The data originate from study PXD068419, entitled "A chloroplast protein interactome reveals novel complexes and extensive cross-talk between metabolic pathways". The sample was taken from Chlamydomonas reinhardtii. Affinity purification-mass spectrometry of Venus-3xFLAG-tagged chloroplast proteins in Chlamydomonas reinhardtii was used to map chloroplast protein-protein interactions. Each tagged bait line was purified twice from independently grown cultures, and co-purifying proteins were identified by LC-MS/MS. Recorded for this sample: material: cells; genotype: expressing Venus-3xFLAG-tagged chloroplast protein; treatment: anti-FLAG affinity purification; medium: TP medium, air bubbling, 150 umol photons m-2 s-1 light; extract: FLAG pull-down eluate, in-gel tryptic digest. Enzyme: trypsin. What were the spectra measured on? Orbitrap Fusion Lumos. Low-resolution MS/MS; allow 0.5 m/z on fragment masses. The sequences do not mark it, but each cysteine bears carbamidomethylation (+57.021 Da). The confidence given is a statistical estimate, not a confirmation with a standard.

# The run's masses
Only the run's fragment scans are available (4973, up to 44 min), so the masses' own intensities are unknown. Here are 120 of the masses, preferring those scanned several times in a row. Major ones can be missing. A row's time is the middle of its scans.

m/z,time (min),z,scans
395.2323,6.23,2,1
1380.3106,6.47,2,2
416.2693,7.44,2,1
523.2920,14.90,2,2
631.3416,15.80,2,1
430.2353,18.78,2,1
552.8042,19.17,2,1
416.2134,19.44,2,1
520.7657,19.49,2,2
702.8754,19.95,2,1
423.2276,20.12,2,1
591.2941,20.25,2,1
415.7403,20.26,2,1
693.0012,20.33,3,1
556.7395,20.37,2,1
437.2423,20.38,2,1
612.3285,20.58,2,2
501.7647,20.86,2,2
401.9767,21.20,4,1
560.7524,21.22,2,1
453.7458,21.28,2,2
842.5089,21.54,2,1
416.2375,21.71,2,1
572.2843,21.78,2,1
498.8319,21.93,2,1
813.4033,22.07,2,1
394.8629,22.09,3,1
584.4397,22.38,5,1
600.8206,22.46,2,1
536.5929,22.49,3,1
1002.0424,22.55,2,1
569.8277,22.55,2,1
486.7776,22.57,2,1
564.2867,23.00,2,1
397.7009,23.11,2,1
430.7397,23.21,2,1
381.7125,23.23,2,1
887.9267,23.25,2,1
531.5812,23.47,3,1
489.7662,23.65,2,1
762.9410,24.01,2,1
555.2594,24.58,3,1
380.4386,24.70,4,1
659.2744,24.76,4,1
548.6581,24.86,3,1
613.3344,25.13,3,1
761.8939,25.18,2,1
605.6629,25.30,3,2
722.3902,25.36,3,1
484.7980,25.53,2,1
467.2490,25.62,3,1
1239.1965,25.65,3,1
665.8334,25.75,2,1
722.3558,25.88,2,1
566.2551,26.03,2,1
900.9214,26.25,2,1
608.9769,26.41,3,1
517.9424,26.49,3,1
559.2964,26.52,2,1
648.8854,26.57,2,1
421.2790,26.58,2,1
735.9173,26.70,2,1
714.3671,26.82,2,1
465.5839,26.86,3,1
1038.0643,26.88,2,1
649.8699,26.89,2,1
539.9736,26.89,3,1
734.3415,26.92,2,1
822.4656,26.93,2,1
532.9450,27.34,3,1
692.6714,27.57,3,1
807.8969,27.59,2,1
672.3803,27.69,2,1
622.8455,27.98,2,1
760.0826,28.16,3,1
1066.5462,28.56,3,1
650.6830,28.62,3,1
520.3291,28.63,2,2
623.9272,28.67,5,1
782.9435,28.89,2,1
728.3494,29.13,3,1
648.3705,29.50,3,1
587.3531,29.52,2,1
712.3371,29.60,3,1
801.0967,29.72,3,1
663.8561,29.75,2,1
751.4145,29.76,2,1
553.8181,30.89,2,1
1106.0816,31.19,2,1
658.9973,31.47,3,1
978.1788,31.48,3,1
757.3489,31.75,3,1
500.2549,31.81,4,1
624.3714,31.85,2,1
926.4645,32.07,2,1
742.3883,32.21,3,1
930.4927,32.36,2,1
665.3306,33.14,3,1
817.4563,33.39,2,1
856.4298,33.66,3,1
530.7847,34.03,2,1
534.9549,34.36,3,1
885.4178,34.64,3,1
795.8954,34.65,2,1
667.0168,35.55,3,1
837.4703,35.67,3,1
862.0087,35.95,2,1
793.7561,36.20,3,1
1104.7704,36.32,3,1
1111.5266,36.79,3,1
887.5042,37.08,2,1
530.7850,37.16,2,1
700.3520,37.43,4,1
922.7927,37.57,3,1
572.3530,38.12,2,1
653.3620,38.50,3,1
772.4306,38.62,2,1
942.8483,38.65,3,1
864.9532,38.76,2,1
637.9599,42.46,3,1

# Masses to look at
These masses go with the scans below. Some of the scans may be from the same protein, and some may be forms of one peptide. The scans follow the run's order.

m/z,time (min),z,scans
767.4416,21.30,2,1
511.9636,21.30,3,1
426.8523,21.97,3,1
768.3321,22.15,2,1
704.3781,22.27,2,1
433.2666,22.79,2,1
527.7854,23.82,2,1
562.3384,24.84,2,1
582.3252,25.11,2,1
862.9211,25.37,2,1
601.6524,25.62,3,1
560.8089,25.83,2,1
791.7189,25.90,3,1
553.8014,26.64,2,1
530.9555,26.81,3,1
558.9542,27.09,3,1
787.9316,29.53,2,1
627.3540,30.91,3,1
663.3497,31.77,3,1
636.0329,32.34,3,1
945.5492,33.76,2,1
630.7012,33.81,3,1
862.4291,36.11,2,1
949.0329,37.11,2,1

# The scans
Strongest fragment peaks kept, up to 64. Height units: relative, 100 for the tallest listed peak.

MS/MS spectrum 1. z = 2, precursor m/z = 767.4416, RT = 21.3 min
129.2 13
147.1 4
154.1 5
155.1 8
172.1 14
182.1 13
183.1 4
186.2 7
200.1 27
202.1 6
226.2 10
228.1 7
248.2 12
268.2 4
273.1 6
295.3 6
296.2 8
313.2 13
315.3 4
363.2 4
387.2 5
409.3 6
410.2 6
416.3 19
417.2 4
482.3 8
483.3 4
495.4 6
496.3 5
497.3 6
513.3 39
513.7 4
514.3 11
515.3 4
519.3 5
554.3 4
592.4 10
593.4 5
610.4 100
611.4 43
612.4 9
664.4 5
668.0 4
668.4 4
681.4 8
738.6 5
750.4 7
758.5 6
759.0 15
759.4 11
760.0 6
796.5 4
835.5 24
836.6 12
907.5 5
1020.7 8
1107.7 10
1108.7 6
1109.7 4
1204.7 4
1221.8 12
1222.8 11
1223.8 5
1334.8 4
Fragment annotation: y(1) +K at 147.1; y(2) +T at 248.2; y(4) +PA at 416.3; y(5) +P at 513.3; y(6) +P at 610.4; y(7) +K at 738.6; y(8) +P at 835.5; y(9)++ +K at 482.3; y(10) +G at 1020.7; y(11) +S at 1107.7; y(12) +N at 1221.8; y(13) +I at 1334.8; y(13)++ at 668.0; b(2) +QA at 200.1; b(3) +I at 313.2; b(5) +NS at 514.3; b(8) +GKP at 796.5; y(1)-H2O at 129.2; y(5)-H2O at 495.4; y(6)-H2O at 592.4; y(12)-NH3 at 1204.7; b(2)-H2O at 182.1; b(3)-H2O at 295.3; b(3)-NH3 at 296.2; b(4)-NH3 at 410.2; b(5)-NH3 at 497.3; b(6)-NH3 at 554.3; b(7)-H2O at 681.4; b(9)-NH3 at 907.5; a(2) at 172.1; prec-H2O++ at 758.5; y(4) 13C at 417.2; b(5) 13C at 515.3; y(6) 13C at 611.4; y(8) 13C at 836.6; y(11) 13C at 1108.7; y(12) 13C at 1222.8
Hits:
* QAINSGKPKPPPATK [confident]
Protein: Uncharacterized protein (CHLRE_01g028850v5, A8HQC6)

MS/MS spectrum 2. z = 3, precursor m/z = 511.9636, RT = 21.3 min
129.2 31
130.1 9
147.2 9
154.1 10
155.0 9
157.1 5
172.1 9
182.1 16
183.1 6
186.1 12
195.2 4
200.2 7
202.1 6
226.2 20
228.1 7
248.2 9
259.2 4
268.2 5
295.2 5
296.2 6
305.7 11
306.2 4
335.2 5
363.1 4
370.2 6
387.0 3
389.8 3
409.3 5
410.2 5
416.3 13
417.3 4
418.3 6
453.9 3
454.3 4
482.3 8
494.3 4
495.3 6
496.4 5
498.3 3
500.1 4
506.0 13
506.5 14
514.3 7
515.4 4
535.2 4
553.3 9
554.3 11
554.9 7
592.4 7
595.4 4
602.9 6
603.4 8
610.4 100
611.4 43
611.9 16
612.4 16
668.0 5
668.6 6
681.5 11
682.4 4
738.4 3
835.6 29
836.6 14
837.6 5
Same neutral mass as scan 1, in a different charge state and at about the same time. Shared peaks include that scan's b(5), y(1), y(2), y(4), y(6), y(7), y(8) and y(13)++.
Fragment annotation: y(1) +K at 147.2; y(2) +T at 248.2; y(4) +PA at 416.3; y(6) +PP at 610.4; y(6)++ at 305.7; y(7) +K at 738.4; y(8) +P at 835.6; y(8)++ at 418.3; y(13)++ at 668.0; b(2) +QA at 200.2; b(5) +INS at 514.3; y(1)-H2O at 129.2; y(6)-H2O at 592.4; b(2)-H2O at 182.1; b(3)-H2O at 295.2; b(3)-NH3 at 296.2; b(6)-H2O at 553.3; b(7)-H2O at 681.5; a(2) at 172.1; b(6)-NH3 or y(11)++ at 554.3; prec-H2O+++ at 506.0; y(4) 13C at 417.3; y(8) 13C at 836.6
Hits:
* QAINSGKPKPPPATK [confident]
Protein: Uncharacterized protein (CHLRE_01g028850v5, A8HQC6)

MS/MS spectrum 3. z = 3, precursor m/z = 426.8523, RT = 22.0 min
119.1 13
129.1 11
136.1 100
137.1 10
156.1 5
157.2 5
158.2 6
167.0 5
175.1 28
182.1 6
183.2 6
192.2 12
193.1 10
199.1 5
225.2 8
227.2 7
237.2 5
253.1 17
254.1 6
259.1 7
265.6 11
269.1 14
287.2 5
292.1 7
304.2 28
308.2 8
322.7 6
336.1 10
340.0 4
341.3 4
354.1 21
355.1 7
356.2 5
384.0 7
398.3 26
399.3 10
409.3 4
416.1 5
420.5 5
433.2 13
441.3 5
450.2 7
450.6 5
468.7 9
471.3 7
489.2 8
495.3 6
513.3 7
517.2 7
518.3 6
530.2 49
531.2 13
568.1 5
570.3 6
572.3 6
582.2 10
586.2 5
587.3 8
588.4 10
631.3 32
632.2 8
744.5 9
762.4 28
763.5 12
Fragment annotation: y(1) +R at 175.1; y(2) +E at 304.2; y(3) +E at 433.2; y(4) +P at 530.2; y(4)++ at 265.6; y(5) +T at 631.3; y(6) +M at 762.4; b(4) at 517.2; b(4)++ at 259.1; y(1)-H2O at 157.2; y(2)-NH3 at 287.2; y(4)-NH3 at 513.3; a(2) at 237.2; a(4) at 489.2; imm(Y) at 136.1; y(4) 13C at 531.2; y(5) 13C at 632.2; y(6) 13C at 763.5
Hits:
* YTDHMTPEER [confident]
Protein: PROP1-like PPR domain-containing protein (CHLRE_06g298300v5, A0A2K3DQS0)

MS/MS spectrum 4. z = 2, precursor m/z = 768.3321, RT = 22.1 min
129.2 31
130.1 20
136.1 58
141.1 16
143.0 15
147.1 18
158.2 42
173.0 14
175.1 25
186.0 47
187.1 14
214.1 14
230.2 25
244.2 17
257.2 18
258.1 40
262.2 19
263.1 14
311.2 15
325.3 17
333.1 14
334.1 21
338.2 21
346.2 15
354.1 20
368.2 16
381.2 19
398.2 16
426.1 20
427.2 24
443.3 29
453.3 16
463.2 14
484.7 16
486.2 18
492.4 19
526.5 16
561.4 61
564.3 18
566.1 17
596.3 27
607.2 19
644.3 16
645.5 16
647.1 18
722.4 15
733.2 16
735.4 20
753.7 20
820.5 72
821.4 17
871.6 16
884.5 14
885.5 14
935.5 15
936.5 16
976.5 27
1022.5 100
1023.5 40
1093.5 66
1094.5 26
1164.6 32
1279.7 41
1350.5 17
Fragment annotation: y(1) +R at 175.1; y(2) +S at 262.2; y(3) +A at 333.1; y(5) +VE at 561.4; y(8) +GSD at 820.5; y(9) +D at 935.5; y(10) +S at 1022.5; y(11) +A at 1093.5; y(12) +A at 1164.6; y(13) +D at 1279.7; y(14) +A at 1350.5; b(2) +NA at 186.0; b(3) +A at 257.2; b(5) +DA at 443.3; y(2)-H2O at 244.2; b(4)-H2O at 354.1; b(5)-NH3 at 426.1; a(2) at 158.2; a(6) at 486.2; y(8) 13C at 821.4; y(10) 13C at 1023.5; y(11) 13C at 1094.5
Hits:
* NAADAASDGSDVEASR [confident]
Protein: PROP1-like PPR domain-containing protein (CHLRE_06g298300v5, A0A2K3DQS0)

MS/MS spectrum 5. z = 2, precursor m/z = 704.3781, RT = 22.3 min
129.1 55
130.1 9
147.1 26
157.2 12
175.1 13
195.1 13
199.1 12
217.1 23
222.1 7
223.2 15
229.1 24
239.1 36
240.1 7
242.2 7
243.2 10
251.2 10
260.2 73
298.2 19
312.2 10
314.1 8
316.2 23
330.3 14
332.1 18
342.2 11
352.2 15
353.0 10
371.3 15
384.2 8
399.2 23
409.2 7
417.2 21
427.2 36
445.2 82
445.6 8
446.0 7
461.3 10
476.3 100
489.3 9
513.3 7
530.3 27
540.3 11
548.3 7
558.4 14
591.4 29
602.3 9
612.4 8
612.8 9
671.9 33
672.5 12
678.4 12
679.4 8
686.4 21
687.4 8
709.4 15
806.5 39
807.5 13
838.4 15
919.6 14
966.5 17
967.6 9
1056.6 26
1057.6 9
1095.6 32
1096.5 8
Fragment annotation: y(1) +K at 147.1; y(5) at 709.4; y(6) +P at 806.5; y(7) +I at 919.6; y(8) +H at 1056.6; b(2) +TH at 239.1; b(3) +I at 352.2; b(4) +H at 489.3; b(5) +I at 602.3; y(1)-H2O at 129.1; y(2)-H2O at 243.2; b(2)-NH3 at 222.1; a(4) at 461.3; y(6) 13C at 807.5; y(8) 13C at 1057.6
Hits:
* THIHIPYRENK [probable]
Protein: non-specific serine/threonine protein kinase (CHLRE_12g549750v5, A8IYG8)

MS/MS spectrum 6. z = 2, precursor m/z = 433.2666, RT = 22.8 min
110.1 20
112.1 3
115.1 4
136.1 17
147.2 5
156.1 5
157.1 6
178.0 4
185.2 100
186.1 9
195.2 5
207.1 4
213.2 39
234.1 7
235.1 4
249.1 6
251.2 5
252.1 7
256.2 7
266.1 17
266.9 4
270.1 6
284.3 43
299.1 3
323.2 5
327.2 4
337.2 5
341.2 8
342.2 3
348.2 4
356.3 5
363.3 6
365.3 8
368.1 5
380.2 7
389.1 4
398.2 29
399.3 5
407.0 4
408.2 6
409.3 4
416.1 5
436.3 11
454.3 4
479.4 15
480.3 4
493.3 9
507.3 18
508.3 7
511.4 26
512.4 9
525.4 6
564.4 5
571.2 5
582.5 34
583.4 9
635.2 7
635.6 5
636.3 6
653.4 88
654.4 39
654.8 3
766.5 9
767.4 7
Fragment annotation: y(1) +K at 147.2; y(3) +GH at 341.2; y(4) +G at 398.2; y(5) +L at 511.4; y(7) +AA at 653.4; y(8) +L at 766.5; b(2) +VL at 213.2; b(6) at 525.4; y(3)-H2O at 323.2; b(2)-H2O at 195.2; b(4)-H2O at 337.2; a(2) at 185.2; y(2)-H2O or b(3)-H2O at 266.1; y(2) or b(3) at 284.3; y(6) or b(7) at 582.5; imm(H) at 110.1; y(4) 13C at 399.3; y(5) 13C at 512.4; y(7) 13C at 654.4
Hits:
* VLAALGGHK [confident]
Protein: PROP1-like PPR domain-containing protein (CHLRE_06g298300v5, A0A2K3DQS0)

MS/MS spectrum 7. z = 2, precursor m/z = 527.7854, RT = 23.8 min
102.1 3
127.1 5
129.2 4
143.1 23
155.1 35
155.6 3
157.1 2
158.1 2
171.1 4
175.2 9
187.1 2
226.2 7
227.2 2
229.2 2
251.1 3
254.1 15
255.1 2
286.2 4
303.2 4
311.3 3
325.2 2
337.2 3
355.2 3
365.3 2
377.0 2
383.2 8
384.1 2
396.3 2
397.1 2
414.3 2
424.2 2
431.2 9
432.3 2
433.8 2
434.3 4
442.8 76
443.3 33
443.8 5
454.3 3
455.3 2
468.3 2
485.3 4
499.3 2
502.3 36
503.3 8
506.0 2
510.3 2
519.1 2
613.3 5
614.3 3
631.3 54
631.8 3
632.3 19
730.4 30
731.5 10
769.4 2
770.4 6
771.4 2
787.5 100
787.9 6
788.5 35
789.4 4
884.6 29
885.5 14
Fragment annotation: y(1) +R at 175.2; y(2) +Q at 303.2; y(3) +Q at 431.2; y(4) +A at 502.3; y(5) +E at 631.3; y(6) +V at 730.4; y(7) +G at 787.5; y(8) +P at 884.6; y(8)++ at 442.8; b(2) +GL at 171.1; b(5) +PGV at 424.2; y(1)-H2O at 157.1; y(2)-NH3 at 286.2; y(3)-NH3 at 414.3; y(4)-NH3 at 485.3; y(5)-H2O at 613.3; y(7)-H2O at 769.4; y(7)-NH3 at 770.4; a(2) at 143.1; a(5) at 396.3; y(3) 13C at 432.3; y(4) 13C at 503.3; y(6) 13C at 731.5; y(7)-NH3 13C at 771.4; y(8) 13C at 885.5
Hits:
* GLPGVEAQQR [confident]
Protein: PROP1-like PPR domain-containing protein (CHLRE_06g298300v5, A0A2K3DQS0)

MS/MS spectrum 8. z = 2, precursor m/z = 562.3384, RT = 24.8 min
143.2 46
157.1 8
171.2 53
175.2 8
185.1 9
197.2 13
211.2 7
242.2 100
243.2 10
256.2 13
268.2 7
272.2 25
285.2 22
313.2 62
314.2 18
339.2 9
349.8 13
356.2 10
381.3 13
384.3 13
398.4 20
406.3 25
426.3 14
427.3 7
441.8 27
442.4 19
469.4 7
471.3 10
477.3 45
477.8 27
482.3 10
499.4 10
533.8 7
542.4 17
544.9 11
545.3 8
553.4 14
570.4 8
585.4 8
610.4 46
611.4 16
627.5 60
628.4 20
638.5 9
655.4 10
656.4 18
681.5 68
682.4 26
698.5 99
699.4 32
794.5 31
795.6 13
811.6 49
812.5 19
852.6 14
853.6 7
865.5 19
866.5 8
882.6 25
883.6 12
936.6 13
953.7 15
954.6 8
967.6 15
Fragment annotation: y(1) +R at 175.2; y(2) +P at 272.2; y(4) +AR at 499.4; y(5) +A at 570.4; y(6) +G at 627.5; y(7) +A at 698.5; y(7)++ at 349.8; y(8) +L at 811.6; y(8)++ at 406.3; y(9) +A at 882.6; y(9)++ at 441.8; y(10) +A at 953.7; y(10)++ at 477.3; y(11)++ +L at 533.8; b(2) +GL at 171.2; b(3) +A at 242.2; b(4) +A at 313.2; b(5) +L at 426.3; b(10) at 852.6; y(1)-H2O at 157.1; y(4)-NH3 at 482.3; y(6)-NH3 at 610.4; y(8)-NH3 at 794.5; y(9)-NH3 at 865.5; y(10)-NH3 at 936.6; a(2) at 143.2; a(4) at 285.2; a(5) at 398.4; a(6) at 469.4; y(6)-NH3 13C at 611.4; y(6) 13C at 628.4; y(7) 13C at 699.4; y(8)-NH3 13C at 795.6; y(8) 13C at 812.5; b(10) 13C at 853.6; y(9)-NH3 13C at 866.5; y(9) 13C at 883.6; y(10) 13C at 954.6
Hits:
* GLAALAGAARPR [confident]
Protein: PROP1-like PPR domain-containing protein (CHLRE_06g298300v5, A0A2K3DQS0)

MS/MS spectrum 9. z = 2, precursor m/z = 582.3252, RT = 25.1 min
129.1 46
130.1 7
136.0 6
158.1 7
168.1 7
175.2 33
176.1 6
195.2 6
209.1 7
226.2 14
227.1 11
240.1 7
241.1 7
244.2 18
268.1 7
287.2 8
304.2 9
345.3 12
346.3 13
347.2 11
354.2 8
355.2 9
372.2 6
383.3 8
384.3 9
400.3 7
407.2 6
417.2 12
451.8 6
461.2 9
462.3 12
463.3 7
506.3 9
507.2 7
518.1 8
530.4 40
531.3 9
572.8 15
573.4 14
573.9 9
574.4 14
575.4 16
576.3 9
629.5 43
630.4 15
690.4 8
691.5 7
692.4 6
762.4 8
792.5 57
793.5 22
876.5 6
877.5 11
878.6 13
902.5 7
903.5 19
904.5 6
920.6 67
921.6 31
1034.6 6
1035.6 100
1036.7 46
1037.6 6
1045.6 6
Fragment annotation: y(1) +R at 175.2; y(2) +E at 304.2; y(3) +L at 417.2; y(4) +L at 530.4; y(5) +V at 629.5; y(6) +Y at 792.5; y(7) +Q at 920.6; y(8) +D at 1035.6; b(2) +KD at 244.2; b(3) +Q at 372.2; y(1)-NH3 at 158.1; y(2)-NH3 at 287.2; y(3)-NH3 at 400.3; y(7)-H2O at 902.5; y(7)-NH3 at 903.5; y(7)-H2O++ at 451.8; b(2)-H2O at 226.2; b(3)-H2O at 354.2; b(3)-NH3 at 355.2; prec-H2O++ at 573.4; imm(Y) at 136.0; y(4) 13C at 531.3; y(5) 13C at 630.4; y(6) 13C at 793.5; y(7)-NH3 13C at 904.5; y(7) 13C at 921.6; y(8) 13C at 1036.7
Hits:
* KDQYVLLER [confident]
Protein: PROP1-like PPR domain-containing protein (CHLRE_06g298300v5, A0A2K3DQS0)

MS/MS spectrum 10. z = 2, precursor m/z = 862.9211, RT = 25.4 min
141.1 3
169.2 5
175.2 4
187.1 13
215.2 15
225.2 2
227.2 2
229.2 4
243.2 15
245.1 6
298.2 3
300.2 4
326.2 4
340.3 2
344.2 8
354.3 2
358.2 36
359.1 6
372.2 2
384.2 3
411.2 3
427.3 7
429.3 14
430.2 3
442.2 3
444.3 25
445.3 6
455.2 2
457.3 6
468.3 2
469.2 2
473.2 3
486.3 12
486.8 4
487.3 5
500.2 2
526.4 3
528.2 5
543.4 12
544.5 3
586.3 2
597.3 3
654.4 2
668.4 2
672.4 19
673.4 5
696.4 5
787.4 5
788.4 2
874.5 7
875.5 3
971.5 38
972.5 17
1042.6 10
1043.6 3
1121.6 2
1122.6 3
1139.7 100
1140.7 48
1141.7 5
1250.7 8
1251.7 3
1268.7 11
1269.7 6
Fragment annotation: y(1) +R at 175.2; y(4) +PAT at 444.3; y(5) +V at 543.4; y(6) +E at 672.4; y(7) +D at 787.4; y(8) +S at 874.5; y(9) +P at 971.5; y(9)++ at 486.3; y(10) +A at 1042.6; y(11) +P at 1139.7; y(12) +E at 1268.7; b(2) +LE at 243.2; b(3) +D at 358.2; b(4) +V at 457.3; b(5) +E at 586.3; y(4)-NH3 at 427.3; y(5)-NH3 at 526.4; y(6)-H2O at 654.4; y(11)-H2O at 1121.6; y(11)-NH3 at 1122.6; y(12)-H2O at 1250.7; b(2)-H2O at 225.2; b(3)-H2O at 340.3; a(2) at 215.2; a(4) at 429.3; b(3) 13C at 359.1; y(4) 13C at 445.3; y(5) 13C at 544.5; y(6) 13C at 673.4; y(7) 13C at 788.4; y(8) 13C at 875.5; y(9) 13C at 972.5; y(10) 13C at 1043.6; y(11) 13C at 1140.7; y(12) 13C at 1269.7
Hits:
* LEDVEPAPSDEVPATR [confident]
Protein: PROP1-like PPR domain-containing protein (CHLRE_06g298300v5, A0A2K3DQS0)

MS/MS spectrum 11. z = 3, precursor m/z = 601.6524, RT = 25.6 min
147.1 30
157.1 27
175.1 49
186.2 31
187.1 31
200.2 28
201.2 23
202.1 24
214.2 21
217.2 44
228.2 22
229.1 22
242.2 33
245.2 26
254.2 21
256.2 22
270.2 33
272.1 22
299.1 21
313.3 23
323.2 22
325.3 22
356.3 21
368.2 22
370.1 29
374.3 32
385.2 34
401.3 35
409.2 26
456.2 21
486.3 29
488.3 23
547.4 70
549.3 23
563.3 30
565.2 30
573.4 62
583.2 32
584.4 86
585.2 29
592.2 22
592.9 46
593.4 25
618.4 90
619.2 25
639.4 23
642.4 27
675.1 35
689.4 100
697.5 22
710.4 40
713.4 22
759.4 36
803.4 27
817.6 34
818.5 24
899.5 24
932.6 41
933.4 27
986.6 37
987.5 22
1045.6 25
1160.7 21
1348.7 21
Fragment annotation: y(1) +R at 175.1; y(5) at 547.4; y(6) +A at 618.4; y(7) +A at 689.4; y(8) +K at 817.6; y(9) +D at 932.6; y(10) +L at 1045.6; y(11) +D at 1160.7; y(13) +GM at 1348.7; y(13)++ at 675.1; y(14)++ +A at 710.4; b(2) +KA at 200.2; b(5)++ +ALA at 228.2; b(10) at 986.6; b(12)++ +KA at 593.4; y(1)-H2O at 157.1; y(2)-H2O at 272.1; y(3)-NH3 at 374.3; b(3)-NH3 at 254.2; b(12)-H2O++ at 584.4; y(6) 13C at 619.2; y(9) 13C at 933.4; b(10) 13C at 987.5
Hits:
* KAALAGMDLDKAAGVTDR [confident]
Protein: PROP1-like PPR domain-containing protein (CHLRE_06g298300v5, A0A2K3DQS0)

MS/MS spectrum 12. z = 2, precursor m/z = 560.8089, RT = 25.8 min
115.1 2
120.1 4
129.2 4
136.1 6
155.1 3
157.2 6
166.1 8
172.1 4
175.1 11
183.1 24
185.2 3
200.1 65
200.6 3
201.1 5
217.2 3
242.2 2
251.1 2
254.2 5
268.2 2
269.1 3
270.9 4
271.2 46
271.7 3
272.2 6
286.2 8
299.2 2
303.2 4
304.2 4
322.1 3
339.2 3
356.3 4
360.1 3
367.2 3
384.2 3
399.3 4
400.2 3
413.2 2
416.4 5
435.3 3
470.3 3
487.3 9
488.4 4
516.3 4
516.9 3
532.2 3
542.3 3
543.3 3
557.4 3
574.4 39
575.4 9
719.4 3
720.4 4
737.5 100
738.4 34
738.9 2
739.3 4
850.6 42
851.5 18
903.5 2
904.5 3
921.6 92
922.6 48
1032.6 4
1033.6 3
Fragment annotation: y(1) +R at 175.1; y(2) +Q at 303.2; y(3) +L at 416.4; y(4) +A at 487.3; y(5) +S at 574.4; y(6) +Y at 737.5; y(7) +I at 850.6; y(8) +A at 921.6; b(2) +AQ at 200.1; b(3) +A at 271.2; b(4) +I at 384.2; y(1)-H2O at 157.2; y(2)-NH3 at 286.2; y(3)-NH3 at 399.3; y(4)-NH3 at 470.3; y(5)-NH3 at 557.4; y(6)-H2O at 719.4; y(6)-NH3 at 720.4; y(8)-H2O at 903.5; y(8)-NH3 at 904.5; y(9)-NH3 at 1032.6; b(2)-NH3 at 183.1; b(3)-NH3 at 254.2; b(4)-NH3 at 367.2; a(2) at 172.1; a(4) at 356.3; imm(Y) at 136.1; y(4) 13C at 488.4; y(5) 13C at 575.4; y(6) 13C at 738.4; y(7) 13C at 851.5; y(8) 13C at 922.6; y(9)-NH3 13C at 1033.6
Hits:
* AQAIYSALQR [confident]
Protein: PROP1-like PPR domain-containing protein (CHLRE_06g298300v5, A0A2K3DQS0)

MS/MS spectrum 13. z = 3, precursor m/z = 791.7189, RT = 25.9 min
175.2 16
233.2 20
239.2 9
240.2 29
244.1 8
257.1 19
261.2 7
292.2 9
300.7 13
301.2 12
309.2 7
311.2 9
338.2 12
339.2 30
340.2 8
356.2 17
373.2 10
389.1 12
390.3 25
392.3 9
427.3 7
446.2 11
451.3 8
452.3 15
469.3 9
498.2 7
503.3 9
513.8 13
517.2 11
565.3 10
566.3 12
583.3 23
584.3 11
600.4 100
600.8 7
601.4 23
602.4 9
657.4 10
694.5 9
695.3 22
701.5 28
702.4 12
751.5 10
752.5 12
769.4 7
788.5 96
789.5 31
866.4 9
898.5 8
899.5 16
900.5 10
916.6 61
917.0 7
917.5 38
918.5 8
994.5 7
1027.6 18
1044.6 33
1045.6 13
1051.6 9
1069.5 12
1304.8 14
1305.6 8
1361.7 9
Fragment annotation: y(1) +R at 175.2; y(3) +SQ at 390.3; y(4) +L at 503.3; y(5) +P at 600.4; y(6) +T at 701.5; y(7) +S at 788.5; y(8) +Q at 916.6; y(9) +Q at 1044.6; y(11) +PY at 1304.8; y(12) +G at 1361.7; b(2) +QQ at 257.1; b(3) +V at 356.2; b(4) +L at 469.3; b(5) +N at 583.3; b(7) +EG at 769.4; b(10) +NEG at 1069.5; y(3)-NH3 at 373.2; y(8)-H2O at 898.5; y(8)-NH3 at 899.5; b(2)-H2O at 239.2; b(2)-NH3 at 240.2; b(3)-H2O at 338.2; b(3)-NH3 at 339.2; b(4)-H2O at 451.3; b(4)-NH3 at 452.3; b(5)-H2O at 565.3; b(5)-NH3 at 566.3; b(6)-H2O at 694.5; b(6)-NH3 at 695.3; b(7)-H2O at 751.5; b(7)-NH3 at 752.5; b(8)-NH3 at 866.4; b(9)-H2O at 994.5; b(5) 13C at 584.3; y(6) 13C at 702.4; y(7) 13C at 789.5; y(8)-NH3 13C at 900.5; y(9) 13C at 1045.6
Hits:
* QQVLNEGNEGPYQQSTPLSQR [confident]
Protein: PROP1-like PPR domain-containing protein (CHLRE_06g298300v5, A0A2K3DQS0)

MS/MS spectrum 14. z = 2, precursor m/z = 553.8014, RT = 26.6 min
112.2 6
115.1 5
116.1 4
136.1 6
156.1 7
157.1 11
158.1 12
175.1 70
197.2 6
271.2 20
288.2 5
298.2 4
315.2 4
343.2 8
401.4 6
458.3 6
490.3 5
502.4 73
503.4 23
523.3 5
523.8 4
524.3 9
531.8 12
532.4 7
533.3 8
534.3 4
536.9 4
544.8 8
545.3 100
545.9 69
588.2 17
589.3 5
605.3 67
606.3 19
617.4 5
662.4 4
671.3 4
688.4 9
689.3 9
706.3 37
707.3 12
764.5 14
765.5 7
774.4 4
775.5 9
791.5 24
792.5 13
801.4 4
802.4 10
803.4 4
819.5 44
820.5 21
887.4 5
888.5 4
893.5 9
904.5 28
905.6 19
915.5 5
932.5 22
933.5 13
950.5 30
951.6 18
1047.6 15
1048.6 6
Fragment annotation: y(1) +R at 175.1; y(2) +L at 288.2; y(3) +L at 401.4; y(4) +T at 502.4; y(5) +D at 617.4; y(6) +F at 764.5; y(7) +E at 893.5; y(8) +G at 950.5; b(3) +RGE at 343.2; b(4) +F at 490.3; b(5) +D at 605.3; b(6) +T at 706.3; b(7) +L at 819.5; b(8) +L at 932.5; y(1)-H2O at 157.1; y(1)-NH3 at 158.1; y(2)-NH3 at 271.2; b(2)-NH3 at 197.2; b(5)-NH3 at 588.2; b(6)-H2O at 688.4; b(6)-NH3 at 689.3; b(7)-H2O at 801.4; b(7)-NH3 at 802.4; b(8)-NH3 at 915.5; a(3) at 315.2; a(7) at 791.5; a(8) at 904.5; prec-H2O++ at 544.8; y(4) 13C at 503.4; b(5)-NH3 13C at 589.3; b(5) 13C at 606.3; b(6) 13C at 707.3; y(6) 13C at 765.5; b(7)-NH3 13C at 803.4; b(7) 13C at 820.5; y(8) 13C at 951.6
Hits:
* RGEFDTLLR [confident]
Protein: PROP1-like PPR domain-containing protein (CHLRE_06g298300v5, A0A2K3DQS0)

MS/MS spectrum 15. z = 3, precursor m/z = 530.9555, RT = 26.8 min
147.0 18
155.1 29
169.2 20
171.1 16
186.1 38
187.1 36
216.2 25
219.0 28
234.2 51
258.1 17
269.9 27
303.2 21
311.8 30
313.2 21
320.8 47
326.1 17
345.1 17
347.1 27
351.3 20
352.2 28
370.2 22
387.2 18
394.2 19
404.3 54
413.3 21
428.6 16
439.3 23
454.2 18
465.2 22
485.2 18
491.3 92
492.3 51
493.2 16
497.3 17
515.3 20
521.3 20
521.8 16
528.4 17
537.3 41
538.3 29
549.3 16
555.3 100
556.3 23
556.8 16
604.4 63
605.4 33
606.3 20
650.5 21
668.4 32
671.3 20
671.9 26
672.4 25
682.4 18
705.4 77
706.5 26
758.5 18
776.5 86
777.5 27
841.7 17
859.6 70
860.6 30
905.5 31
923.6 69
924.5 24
Fragment annotation: y(1) +K at 147.0; y(2) +S at 234.2; y(3) +L at 347.1; y(4) +G at 404.3; y(5) +S at 491.3; y(6) +L at 604.4; y(7) +T at 705.4; y(8) +A at 776.5; y(9) +M[+15.9949] at 923.6; b(2) +GK at 186.1; b(5) +GPN at 454.2; b(6) +T at 555.3; b(7) +I at 668.4; y(2)-H2O at 216.2; b(2)-NH3 at 169.2; b(6)-H2O at 537.3; b(6) 13C at 556.3; y(6) 13C at 605.4; y(7) 13C at 706.5; y(8) 13C at 777.5; y(9) 13C at 924.5
Hits:
* GKGPNTIM[+15.9949]ATLSGLSK [confident]
Protein: PROP1-like PPR domain-containing protein (CHLRE_06g298300v5, A0A2K3DQS0)

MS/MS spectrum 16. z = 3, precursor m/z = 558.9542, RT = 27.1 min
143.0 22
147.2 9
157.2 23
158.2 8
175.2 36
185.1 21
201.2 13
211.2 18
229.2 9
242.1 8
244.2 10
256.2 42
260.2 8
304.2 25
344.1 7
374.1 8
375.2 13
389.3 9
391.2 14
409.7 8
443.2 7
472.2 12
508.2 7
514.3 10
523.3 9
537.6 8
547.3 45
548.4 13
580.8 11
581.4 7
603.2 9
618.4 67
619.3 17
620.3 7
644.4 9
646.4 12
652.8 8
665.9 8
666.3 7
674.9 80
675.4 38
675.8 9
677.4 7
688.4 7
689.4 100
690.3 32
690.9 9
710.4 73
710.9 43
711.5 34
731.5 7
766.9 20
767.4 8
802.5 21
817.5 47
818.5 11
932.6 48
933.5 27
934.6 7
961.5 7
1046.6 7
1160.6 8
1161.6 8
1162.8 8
Compared with scan 11, the neutral mass is about 128.09 Da lighter. Shared peaks include scan 11's y(5), y(6), y(7), y(8), y(9), y(11), y(13)++ and y(14)++.
Fragment annotation: y(1) +R at 175.2; y(3) +TD at 391.2; y(5) +GV at 547.3; y(6) +A at 618.4; y(7) +A at 689.4; y(8) +K at 817.5; y(8)++ at 409.7; y(9) +D at 932.6; y(10)++ +L at 523.3; y(11) +D at 1160.6; y(11)++ at 580.8; y(12)++ +M at 646.4; y(13)++ +G at 674.9; y(14)++ +A at 710.4; y(15)++ +L at 766.9; y(16)++ +A at 802.5; b(2) +AA at 143.0; b(3) +L at 256.2; y(1)-H2O at 157.2; y(3)-NH3 at 374.1; y(4)-H2O at 472.2; y(10)-H2O++ at 514.3; y(13)-H2O++ at 665.9; y(5) 13C at 548.4; y(6) 13C at 619.3; y(7) 13C at 690.3; y(8) 13C at 818.5; y(9) 13C at 933.5
Hits:
* AALAGMDLDKAAGVTDR [confident]
Protein: PROP1-like PPR domain-containing protein (CHLRE_06g298300v5, A0A2K3DQS0)

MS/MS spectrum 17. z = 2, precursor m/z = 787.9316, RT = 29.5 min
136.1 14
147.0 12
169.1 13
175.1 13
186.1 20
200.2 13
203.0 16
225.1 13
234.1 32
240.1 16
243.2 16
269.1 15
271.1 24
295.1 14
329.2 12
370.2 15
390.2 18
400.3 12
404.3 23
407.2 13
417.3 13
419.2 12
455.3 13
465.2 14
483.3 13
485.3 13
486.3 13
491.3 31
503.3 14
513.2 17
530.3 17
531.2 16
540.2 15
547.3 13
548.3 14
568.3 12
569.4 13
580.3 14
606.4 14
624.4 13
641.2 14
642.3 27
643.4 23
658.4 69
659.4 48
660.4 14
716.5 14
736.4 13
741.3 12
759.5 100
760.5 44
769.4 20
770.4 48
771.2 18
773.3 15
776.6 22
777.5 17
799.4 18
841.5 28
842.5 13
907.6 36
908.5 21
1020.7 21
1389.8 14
Against scan 15, the neutral mass is about 16.00 Da lighter. The peaks in common include that scan's b(2), y(1), y(2), y(4), y(5) and y(8). Moved by the same mass: that scan's y(9) to 907.6.
Fragment annotation: y(1) +K at 147.0; y(2) +S at 234.1; y(4) +GL at 404.3; y(5) +S at 491.3; y(8) +ATL at 776.6; y(9) +M at 907.6; y(10) +I at 1020.7; y(14) at 1389.8; y(15)++ +K at 759.5; b(2) +GK at 186.1; b(3) +G at 243.2; b(8) at 799.4; y(3)-H2O at 329.2; b(2)-NH3 at 169.1; b(3)-H2O at 225.1; y(9) 13C at 908.5
Hits:
* GKGPNTIMATLSGLSK [confident]
Protein: PROP1-like PPR domain-containing protein (CHLRE_06g298300v5, A0A2K3DQS0)

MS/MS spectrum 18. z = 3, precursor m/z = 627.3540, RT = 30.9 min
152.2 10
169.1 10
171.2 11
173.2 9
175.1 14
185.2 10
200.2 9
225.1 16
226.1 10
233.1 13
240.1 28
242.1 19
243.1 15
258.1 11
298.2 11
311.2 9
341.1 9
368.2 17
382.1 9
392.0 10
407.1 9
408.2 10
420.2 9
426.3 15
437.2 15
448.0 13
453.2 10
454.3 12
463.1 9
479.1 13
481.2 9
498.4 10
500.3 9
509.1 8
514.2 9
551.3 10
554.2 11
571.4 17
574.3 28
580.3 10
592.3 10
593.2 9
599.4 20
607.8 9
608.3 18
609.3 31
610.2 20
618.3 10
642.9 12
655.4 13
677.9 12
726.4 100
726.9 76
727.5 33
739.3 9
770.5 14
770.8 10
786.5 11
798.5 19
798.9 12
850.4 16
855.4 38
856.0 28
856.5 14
Fragment annotation: y(1) +R at 175.1; y(7) at 786.5; y(10)++ +AAA at 500.3; y(12)++ +AA at 571.4; y(15)++ +AAA at 677.9; y(16)++ +P at 726.4; y(18)++ +GS at 798.5; y(19)++ +N at 855.4; b(2) +AV at 171.2; b(9) at 739.3; y(3)-H2O at 426.3; b(7)-NH3 at 580.3
Hits:
* AVNGSPAAAAAAAAAALSLRR [probable]
Protein: PROP1-like PPR domain-containing protein (CHLRE_06g298300v5, A0A2K3DQS0)

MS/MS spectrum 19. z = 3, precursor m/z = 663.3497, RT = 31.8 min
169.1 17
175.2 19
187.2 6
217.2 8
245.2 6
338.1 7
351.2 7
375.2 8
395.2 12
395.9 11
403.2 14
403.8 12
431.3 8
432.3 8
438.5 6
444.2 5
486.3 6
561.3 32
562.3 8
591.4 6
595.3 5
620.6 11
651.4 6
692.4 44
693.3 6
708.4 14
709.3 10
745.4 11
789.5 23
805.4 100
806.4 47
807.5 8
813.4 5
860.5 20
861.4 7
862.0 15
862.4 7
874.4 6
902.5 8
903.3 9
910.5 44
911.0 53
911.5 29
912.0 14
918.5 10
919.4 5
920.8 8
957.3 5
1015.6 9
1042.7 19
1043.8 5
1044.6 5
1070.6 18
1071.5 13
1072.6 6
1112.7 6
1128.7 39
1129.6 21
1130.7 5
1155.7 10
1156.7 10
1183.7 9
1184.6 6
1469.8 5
Fragment annotation: y(1) +R at 175.2; y(3) +AE at 375.2; y(4) +W at 561.3; y(5) +F at 708.4; y(6) +P at 805.4; y(6)++ at 403.2; y(7) +L at 918.5; y(9) +PL at 1128.7; y(12) +PED at 1469.8; y(13)++ +R at 813.4; y(14)++ +P at 862.0; y(15)++ +P at 911.0; b(2) +AP at 169.1; b(7) at 745.4; b(8) +D at 860.5; b(10) +PL at 1070.6; b(11) +L at 1183.7; y(4) 13C at 562.3; y(6) 13C at 806.4; b(8) 13C at 861.4; y(7) 13C at 919.4; b(10) 13C at 1071.5; y(9) 13C at 1129.6; b(11) 13C at 1184.6
Hits:
* APPPRPEDPLLPFWAER [confident]
Protein: DDT domain-containing protein (CHLRE_09g400000v5, A0A2K3DCW4)

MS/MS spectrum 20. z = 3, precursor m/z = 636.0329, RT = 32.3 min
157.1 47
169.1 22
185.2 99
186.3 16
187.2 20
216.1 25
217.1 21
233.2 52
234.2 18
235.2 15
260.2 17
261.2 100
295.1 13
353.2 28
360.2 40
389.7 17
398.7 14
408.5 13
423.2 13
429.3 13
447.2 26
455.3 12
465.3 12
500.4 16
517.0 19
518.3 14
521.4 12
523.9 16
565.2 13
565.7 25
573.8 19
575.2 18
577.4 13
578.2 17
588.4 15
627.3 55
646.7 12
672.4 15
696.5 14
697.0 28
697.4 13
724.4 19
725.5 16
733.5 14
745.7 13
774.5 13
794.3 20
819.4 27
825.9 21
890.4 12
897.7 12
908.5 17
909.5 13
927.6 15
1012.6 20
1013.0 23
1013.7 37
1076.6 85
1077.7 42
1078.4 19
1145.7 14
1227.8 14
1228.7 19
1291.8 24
Fragment annotation: y(2) +LK at 260.2; y(5) +M[+15.9949]AV at 577.4; y(6) +F at 724.4; y(8) +AL at 908.5; y(10) +PA at 1076.6; y(12) +SK at 1291.8; y(12)++ at 646.7; y(15)++ +PYV at 825.9; b(2) +IA at 185.2; b(4) +AP at 353.2; b(9) at 927.6; b(15)++ at 774.5; y(7)-H2O at 819.4; y(8)-H2O at 890.4; a(2) at 157.1; y(8) 13C at 909.5; y(10) 13C at 1077.7
Hits:
* IAAPYVSKPAALFM[+15.9949]AVLK [confident]
Protein: PROP1-like PPR domain-containing protein (CHLRE_06g298300v5, A0A2K3DQS0)

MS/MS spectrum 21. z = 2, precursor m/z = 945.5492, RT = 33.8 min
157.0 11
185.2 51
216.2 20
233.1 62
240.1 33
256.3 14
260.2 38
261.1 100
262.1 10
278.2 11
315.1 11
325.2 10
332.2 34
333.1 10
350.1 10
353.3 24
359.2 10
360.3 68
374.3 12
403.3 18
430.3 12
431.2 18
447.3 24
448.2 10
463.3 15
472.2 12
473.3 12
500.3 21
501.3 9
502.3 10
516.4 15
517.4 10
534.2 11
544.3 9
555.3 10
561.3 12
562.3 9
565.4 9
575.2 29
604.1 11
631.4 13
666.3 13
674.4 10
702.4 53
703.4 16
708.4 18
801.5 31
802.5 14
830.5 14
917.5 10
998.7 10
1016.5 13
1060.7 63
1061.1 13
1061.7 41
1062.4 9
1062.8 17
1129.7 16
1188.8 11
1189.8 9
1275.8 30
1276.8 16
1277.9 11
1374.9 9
Relative to scan 20, the neutral mass is about 15.99 Da lighter. Shared peaks include that scan's b(2), b(4) and y(2). Moved by the same mass: that scan's y(5) to 561.3, y(6) to 708.4, y(10) to 1060.7, y(12) to 1275.8.
Fragment annotation: y(2) +LK at 260.2; y(3) +V at 359.2; y(4) +A at 430.3; y(5) +M at 561.3; y(6) +F at 708.4; y(10) at 1060.7; y(11) +K at 1188.8; y(12) +S at 1275.8; y(13) +V at 1374.9; b(2) +IA at 185.2; b(3) +A at 256.3; b(4) +P at 353.3; b(5) +Y at 516.4; b(7) +VS at 702.4; b(8) +K at 830.5; b(10) +PA at 998.7; y(5)-NH3 at 544.3; a(7) at 674.4; b(7) 13C at 703.4; y(11) 13C at 1189.8; y(12) 13C at 1276.8
Hits:
* IAAPYVSKPAALFMAVLK [confident]
Protein: PROP1-like PPR domain-containing protein (CHLRE_06g298300v5, A0A2K3DQS0)

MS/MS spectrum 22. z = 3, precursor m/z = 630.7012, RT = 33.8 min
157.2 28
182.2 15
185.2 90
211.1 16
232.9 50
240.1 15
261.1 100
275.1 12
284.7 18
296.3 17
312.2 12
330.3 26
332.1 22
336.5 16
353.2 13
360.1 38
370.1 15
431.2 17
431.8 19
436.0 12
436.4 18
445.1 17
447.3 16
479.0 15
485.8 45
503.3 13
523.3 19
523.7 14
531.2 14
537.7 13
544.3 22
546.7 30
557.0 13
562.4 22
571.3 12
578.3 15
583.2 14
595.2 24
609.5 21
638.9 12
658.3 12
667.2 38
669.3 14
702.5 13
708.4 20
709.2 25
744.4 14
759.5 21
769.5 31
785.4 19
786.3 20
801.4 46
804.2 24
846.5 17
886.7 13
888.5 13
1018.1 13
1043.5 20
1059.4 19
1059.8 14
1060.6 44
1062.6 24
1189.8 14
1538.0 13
The same neutral mass as scan 21, in a different charge state and at about the same time. The peaks in common include that scan's b(2), b(4), b(7), y(6) and y(10).
Fragment annotation: y(6) at 708.4; y(10) at 1060.6; y(10)++ at 531.2; y(11)++ +K at 595.2; y(14) +YVS at 1538.0; y(14)++ at 769.5; b(2) +IA at 185.2; b(4) +AP at 353.2; b(7) +YVS at 702.5; y(5)-NH3 at 544.3; a(2) at 157.2
Hits:
* IAAPYVSKPAALFMAVLK [likely]
Protein: PROP1-like PPR domain-containing protein (CHLRE_06g298300v5, A0A2K3DQS0), if the peptide is right

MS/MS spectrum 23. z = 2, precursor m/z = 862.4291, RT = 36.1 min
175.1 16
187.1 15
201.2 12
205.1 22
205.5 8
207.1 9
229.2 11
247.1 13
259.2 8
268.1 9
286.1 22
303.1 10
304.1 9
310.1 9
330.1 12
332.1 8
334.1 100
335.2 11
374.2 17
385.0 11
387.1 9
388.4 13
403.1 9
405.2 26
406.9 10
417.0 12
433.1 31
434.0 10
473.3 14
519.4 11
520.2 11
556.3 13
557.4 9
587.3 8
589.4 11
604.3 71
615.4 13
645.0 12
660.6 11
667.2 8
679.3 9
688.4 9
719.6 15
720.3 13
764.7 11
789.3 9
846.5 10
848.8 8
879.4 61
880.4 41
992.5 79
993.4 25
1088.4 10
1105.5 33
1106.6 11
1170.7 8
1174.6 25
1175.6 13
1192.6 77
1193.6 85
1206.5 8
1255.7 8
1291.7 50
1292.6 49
Fragment annotation: y(1) +R at 175.1; y(3) +AG at 303.1; y(4) +A at 374.2; y(5) +V at 473.3; y(6) +M at 604.3; y(8) +CD at 879.4; y(9) +L at 992.5; y(10) +L at 1105.5; y(11) +S at 1192.6; y(12) +V at 1291.7; b(2) +FG at 205.1; b(3) +E at 334.1; b(4) +V at 433.1; y(11)-H2O at 1174.6; b(2)-H2O at 187.1; a(4) at 405.2; b(4) 13C at 434.0; y(8) 13C at 880.4; y(9) 13C at 993.4; y(10) 13C at 1106.6; y(12) 13C at 1292.6
Hits:
* FGEVVSLLCDMVAAGR [confident]
Protein: PROP1-like PPR domain-containing protein (CHLRE_06g298300v5, A0A2K3DQS0)

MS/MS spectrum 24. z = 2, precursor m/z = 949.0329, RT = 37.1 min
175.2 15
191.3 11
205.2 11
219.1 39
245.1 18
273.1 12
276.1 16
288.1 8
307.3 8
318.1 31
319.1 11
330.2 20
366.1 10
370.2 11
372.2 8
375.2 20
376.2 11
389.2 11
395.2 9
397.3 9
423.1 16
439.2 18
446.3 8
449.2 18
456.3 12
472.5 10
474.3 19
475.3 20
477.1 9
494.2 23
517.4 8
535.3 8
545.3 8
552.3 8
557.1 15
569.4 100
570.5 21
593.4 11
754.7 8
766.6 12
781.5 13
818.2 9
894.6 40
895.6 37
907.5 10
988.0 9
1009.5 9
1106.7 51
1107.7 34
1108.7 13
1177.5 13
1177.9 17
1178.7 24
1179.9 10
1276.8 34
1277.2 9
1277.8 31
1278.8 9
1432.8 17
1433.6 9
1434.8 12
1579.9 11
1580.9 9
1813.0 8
Fragment annotation: y(1) +R at 175.2; y(2) +L at 288.1; y(4) +PA at 456.3; y(5) +L at 569.4; y(7) +PD at 781.5; y(8) +L at 894.6; y(10) +PD at 1106.7; y(12) +VA at 1276.8; y(14) +GV at 1432.8; y(15) +F at 1579.9; b(2) +FA at 219.1; b(3) +V at 318.1; y(5)-NH3 at 552.3; a(2) at 191.3; a(6) at 593.4; y(5) 13C at 570.5; y(10) 13C at 1107.7; y(15) 13C at 1580.9
Hits:
* FAVFGVVAPDLPDLPALR [confident]
Protein: Sulfatase N-terminal domain-containing protein (CHLRE_10g432600v5, A0A2K3D9Z1)

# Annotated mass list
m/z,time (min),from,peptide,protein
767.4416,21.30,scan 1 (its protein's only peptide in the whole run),QAINSGKPKPPPATK,Uncharacterized protein (A8HQC6) (rests on one peptide)
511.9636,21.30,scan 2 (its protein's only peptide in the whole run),QAINSGKPKPPPATK,Uncharacterized protein (A8HQC6) (rests on one peptide)
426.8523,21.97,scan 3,YTDHMTPEER,PROP1-like PPR domain-containing protein (A0A2K3DQS0)
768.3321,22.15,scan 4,NAADAASDGSDVEASR,PROP1-like PPR domain-containing protein (A0A2K3DQS0)
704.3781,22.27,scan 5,THIHIPYRENK,non-specific serine/threonine protein kinase (A8IYG8)
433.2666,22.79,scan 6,VLAALGGHK,PROP1-like PPR domain-containing protein (A0A2K3DQS0)
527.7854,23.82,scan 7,GLPGVEAQQR,PROP1-like PPR domain-containing protein (A0A2K3DQS0)
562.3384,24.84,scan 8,GLAALAGAARPR,PROP1-like PPR domain-containing protein (A0A2K3DQS0)
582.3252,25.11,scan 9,KDQYVLLER,PROP1-like PPR domain-containing protein (A0A2K3DQS0)
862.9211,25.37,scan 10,LEDVEPAPSDEVPATR,PROP1-like PPR domain-containing protein (A0A2K3DQS0)
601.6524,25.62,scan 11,KAALAGMDLDKAAGVTDR,PROP1-like PPR domain-containing protein (A0A2K3DQS0)
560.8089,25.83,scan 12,AQAIYSALQR,PROP1-like PPR domain-containing protein (A0A2K3DQS0)
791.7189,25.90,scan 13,QQVLNEGNEGPYQQSTPLSQR,PROP1-like PPR domain-containing protein (A0A2K3DQS0)
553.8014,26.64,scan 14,RGEFDTLLR,PROP1-like PPR domain-containing protein (A0A2K3DQS0)
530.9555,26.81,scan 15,GKGPNTIM[+15.9949]ATLSGLSK,PROP1-like PPR domain-containing protein (A0A2K3DQS0)
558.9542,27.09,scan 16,AALAGMDLDKAAGVTDR,PROP1-like PPR domain-containing protein (A0A2K3DQS0)
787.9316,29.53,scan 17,GKGPNTIMATLSGLSK,PROP1-like PPR domain-containing protein (A0A2K3DQS0)
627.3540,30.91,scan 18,AVNGSPAAAAAAAAAALSLRR,PROP1-like PPR domain-containing protein (A0A2K3DQS0)
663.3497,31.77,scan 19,APPPRPEDPLLPFWAER,DDT domain-containing protein (A0A2K3DCW4)
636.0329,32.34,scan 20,IAAPYVSKPAALFM[+15.9949]AVLK,PROP1-like PPR domain-containing protein (A0A2K3DQS0)
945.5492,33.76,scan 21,IAAPYVSKPAALFMAVLK,PROP1-like PPR domain-containing protein (A0A2K3DQS0)
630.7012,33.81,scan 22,IAAPYVSKPAALFMAVLK (uncertain),"PROP1-like PPR domain-containing protein (A0A2K3DQS0), if the peptide is right"
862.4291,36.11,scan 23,FGEVVSLLCDMVAAGR,PROP1-like PPR domain-containing protein (A0A2K3DQS0)
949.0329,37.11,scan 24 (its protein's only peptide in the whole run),FAVFGVVAPDLPDLPALR,Sulfatase N-terminal domain-containing protein (A0A2K3D9Z1) (rests on one peptide)

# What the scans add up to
- Scans 3, 4, 6, 7, 8, 9, 10, 11, 12, 13, 14, 15, 16, 17, 18, 20, 21 and 23: 16 peptides of PROP1-like PPR domain-containing protein (CHLRE_06g298300v5, A0A2K3DQS0). These scans cover residues 35-50, 87-107, 151-175, 216-233, 320-328, 436-445, 539-554, 678-686, 851-868, 875-886, 920-929, 946-982 and 1183-1192 of its 1435 residues. Scan 22 may belong here too.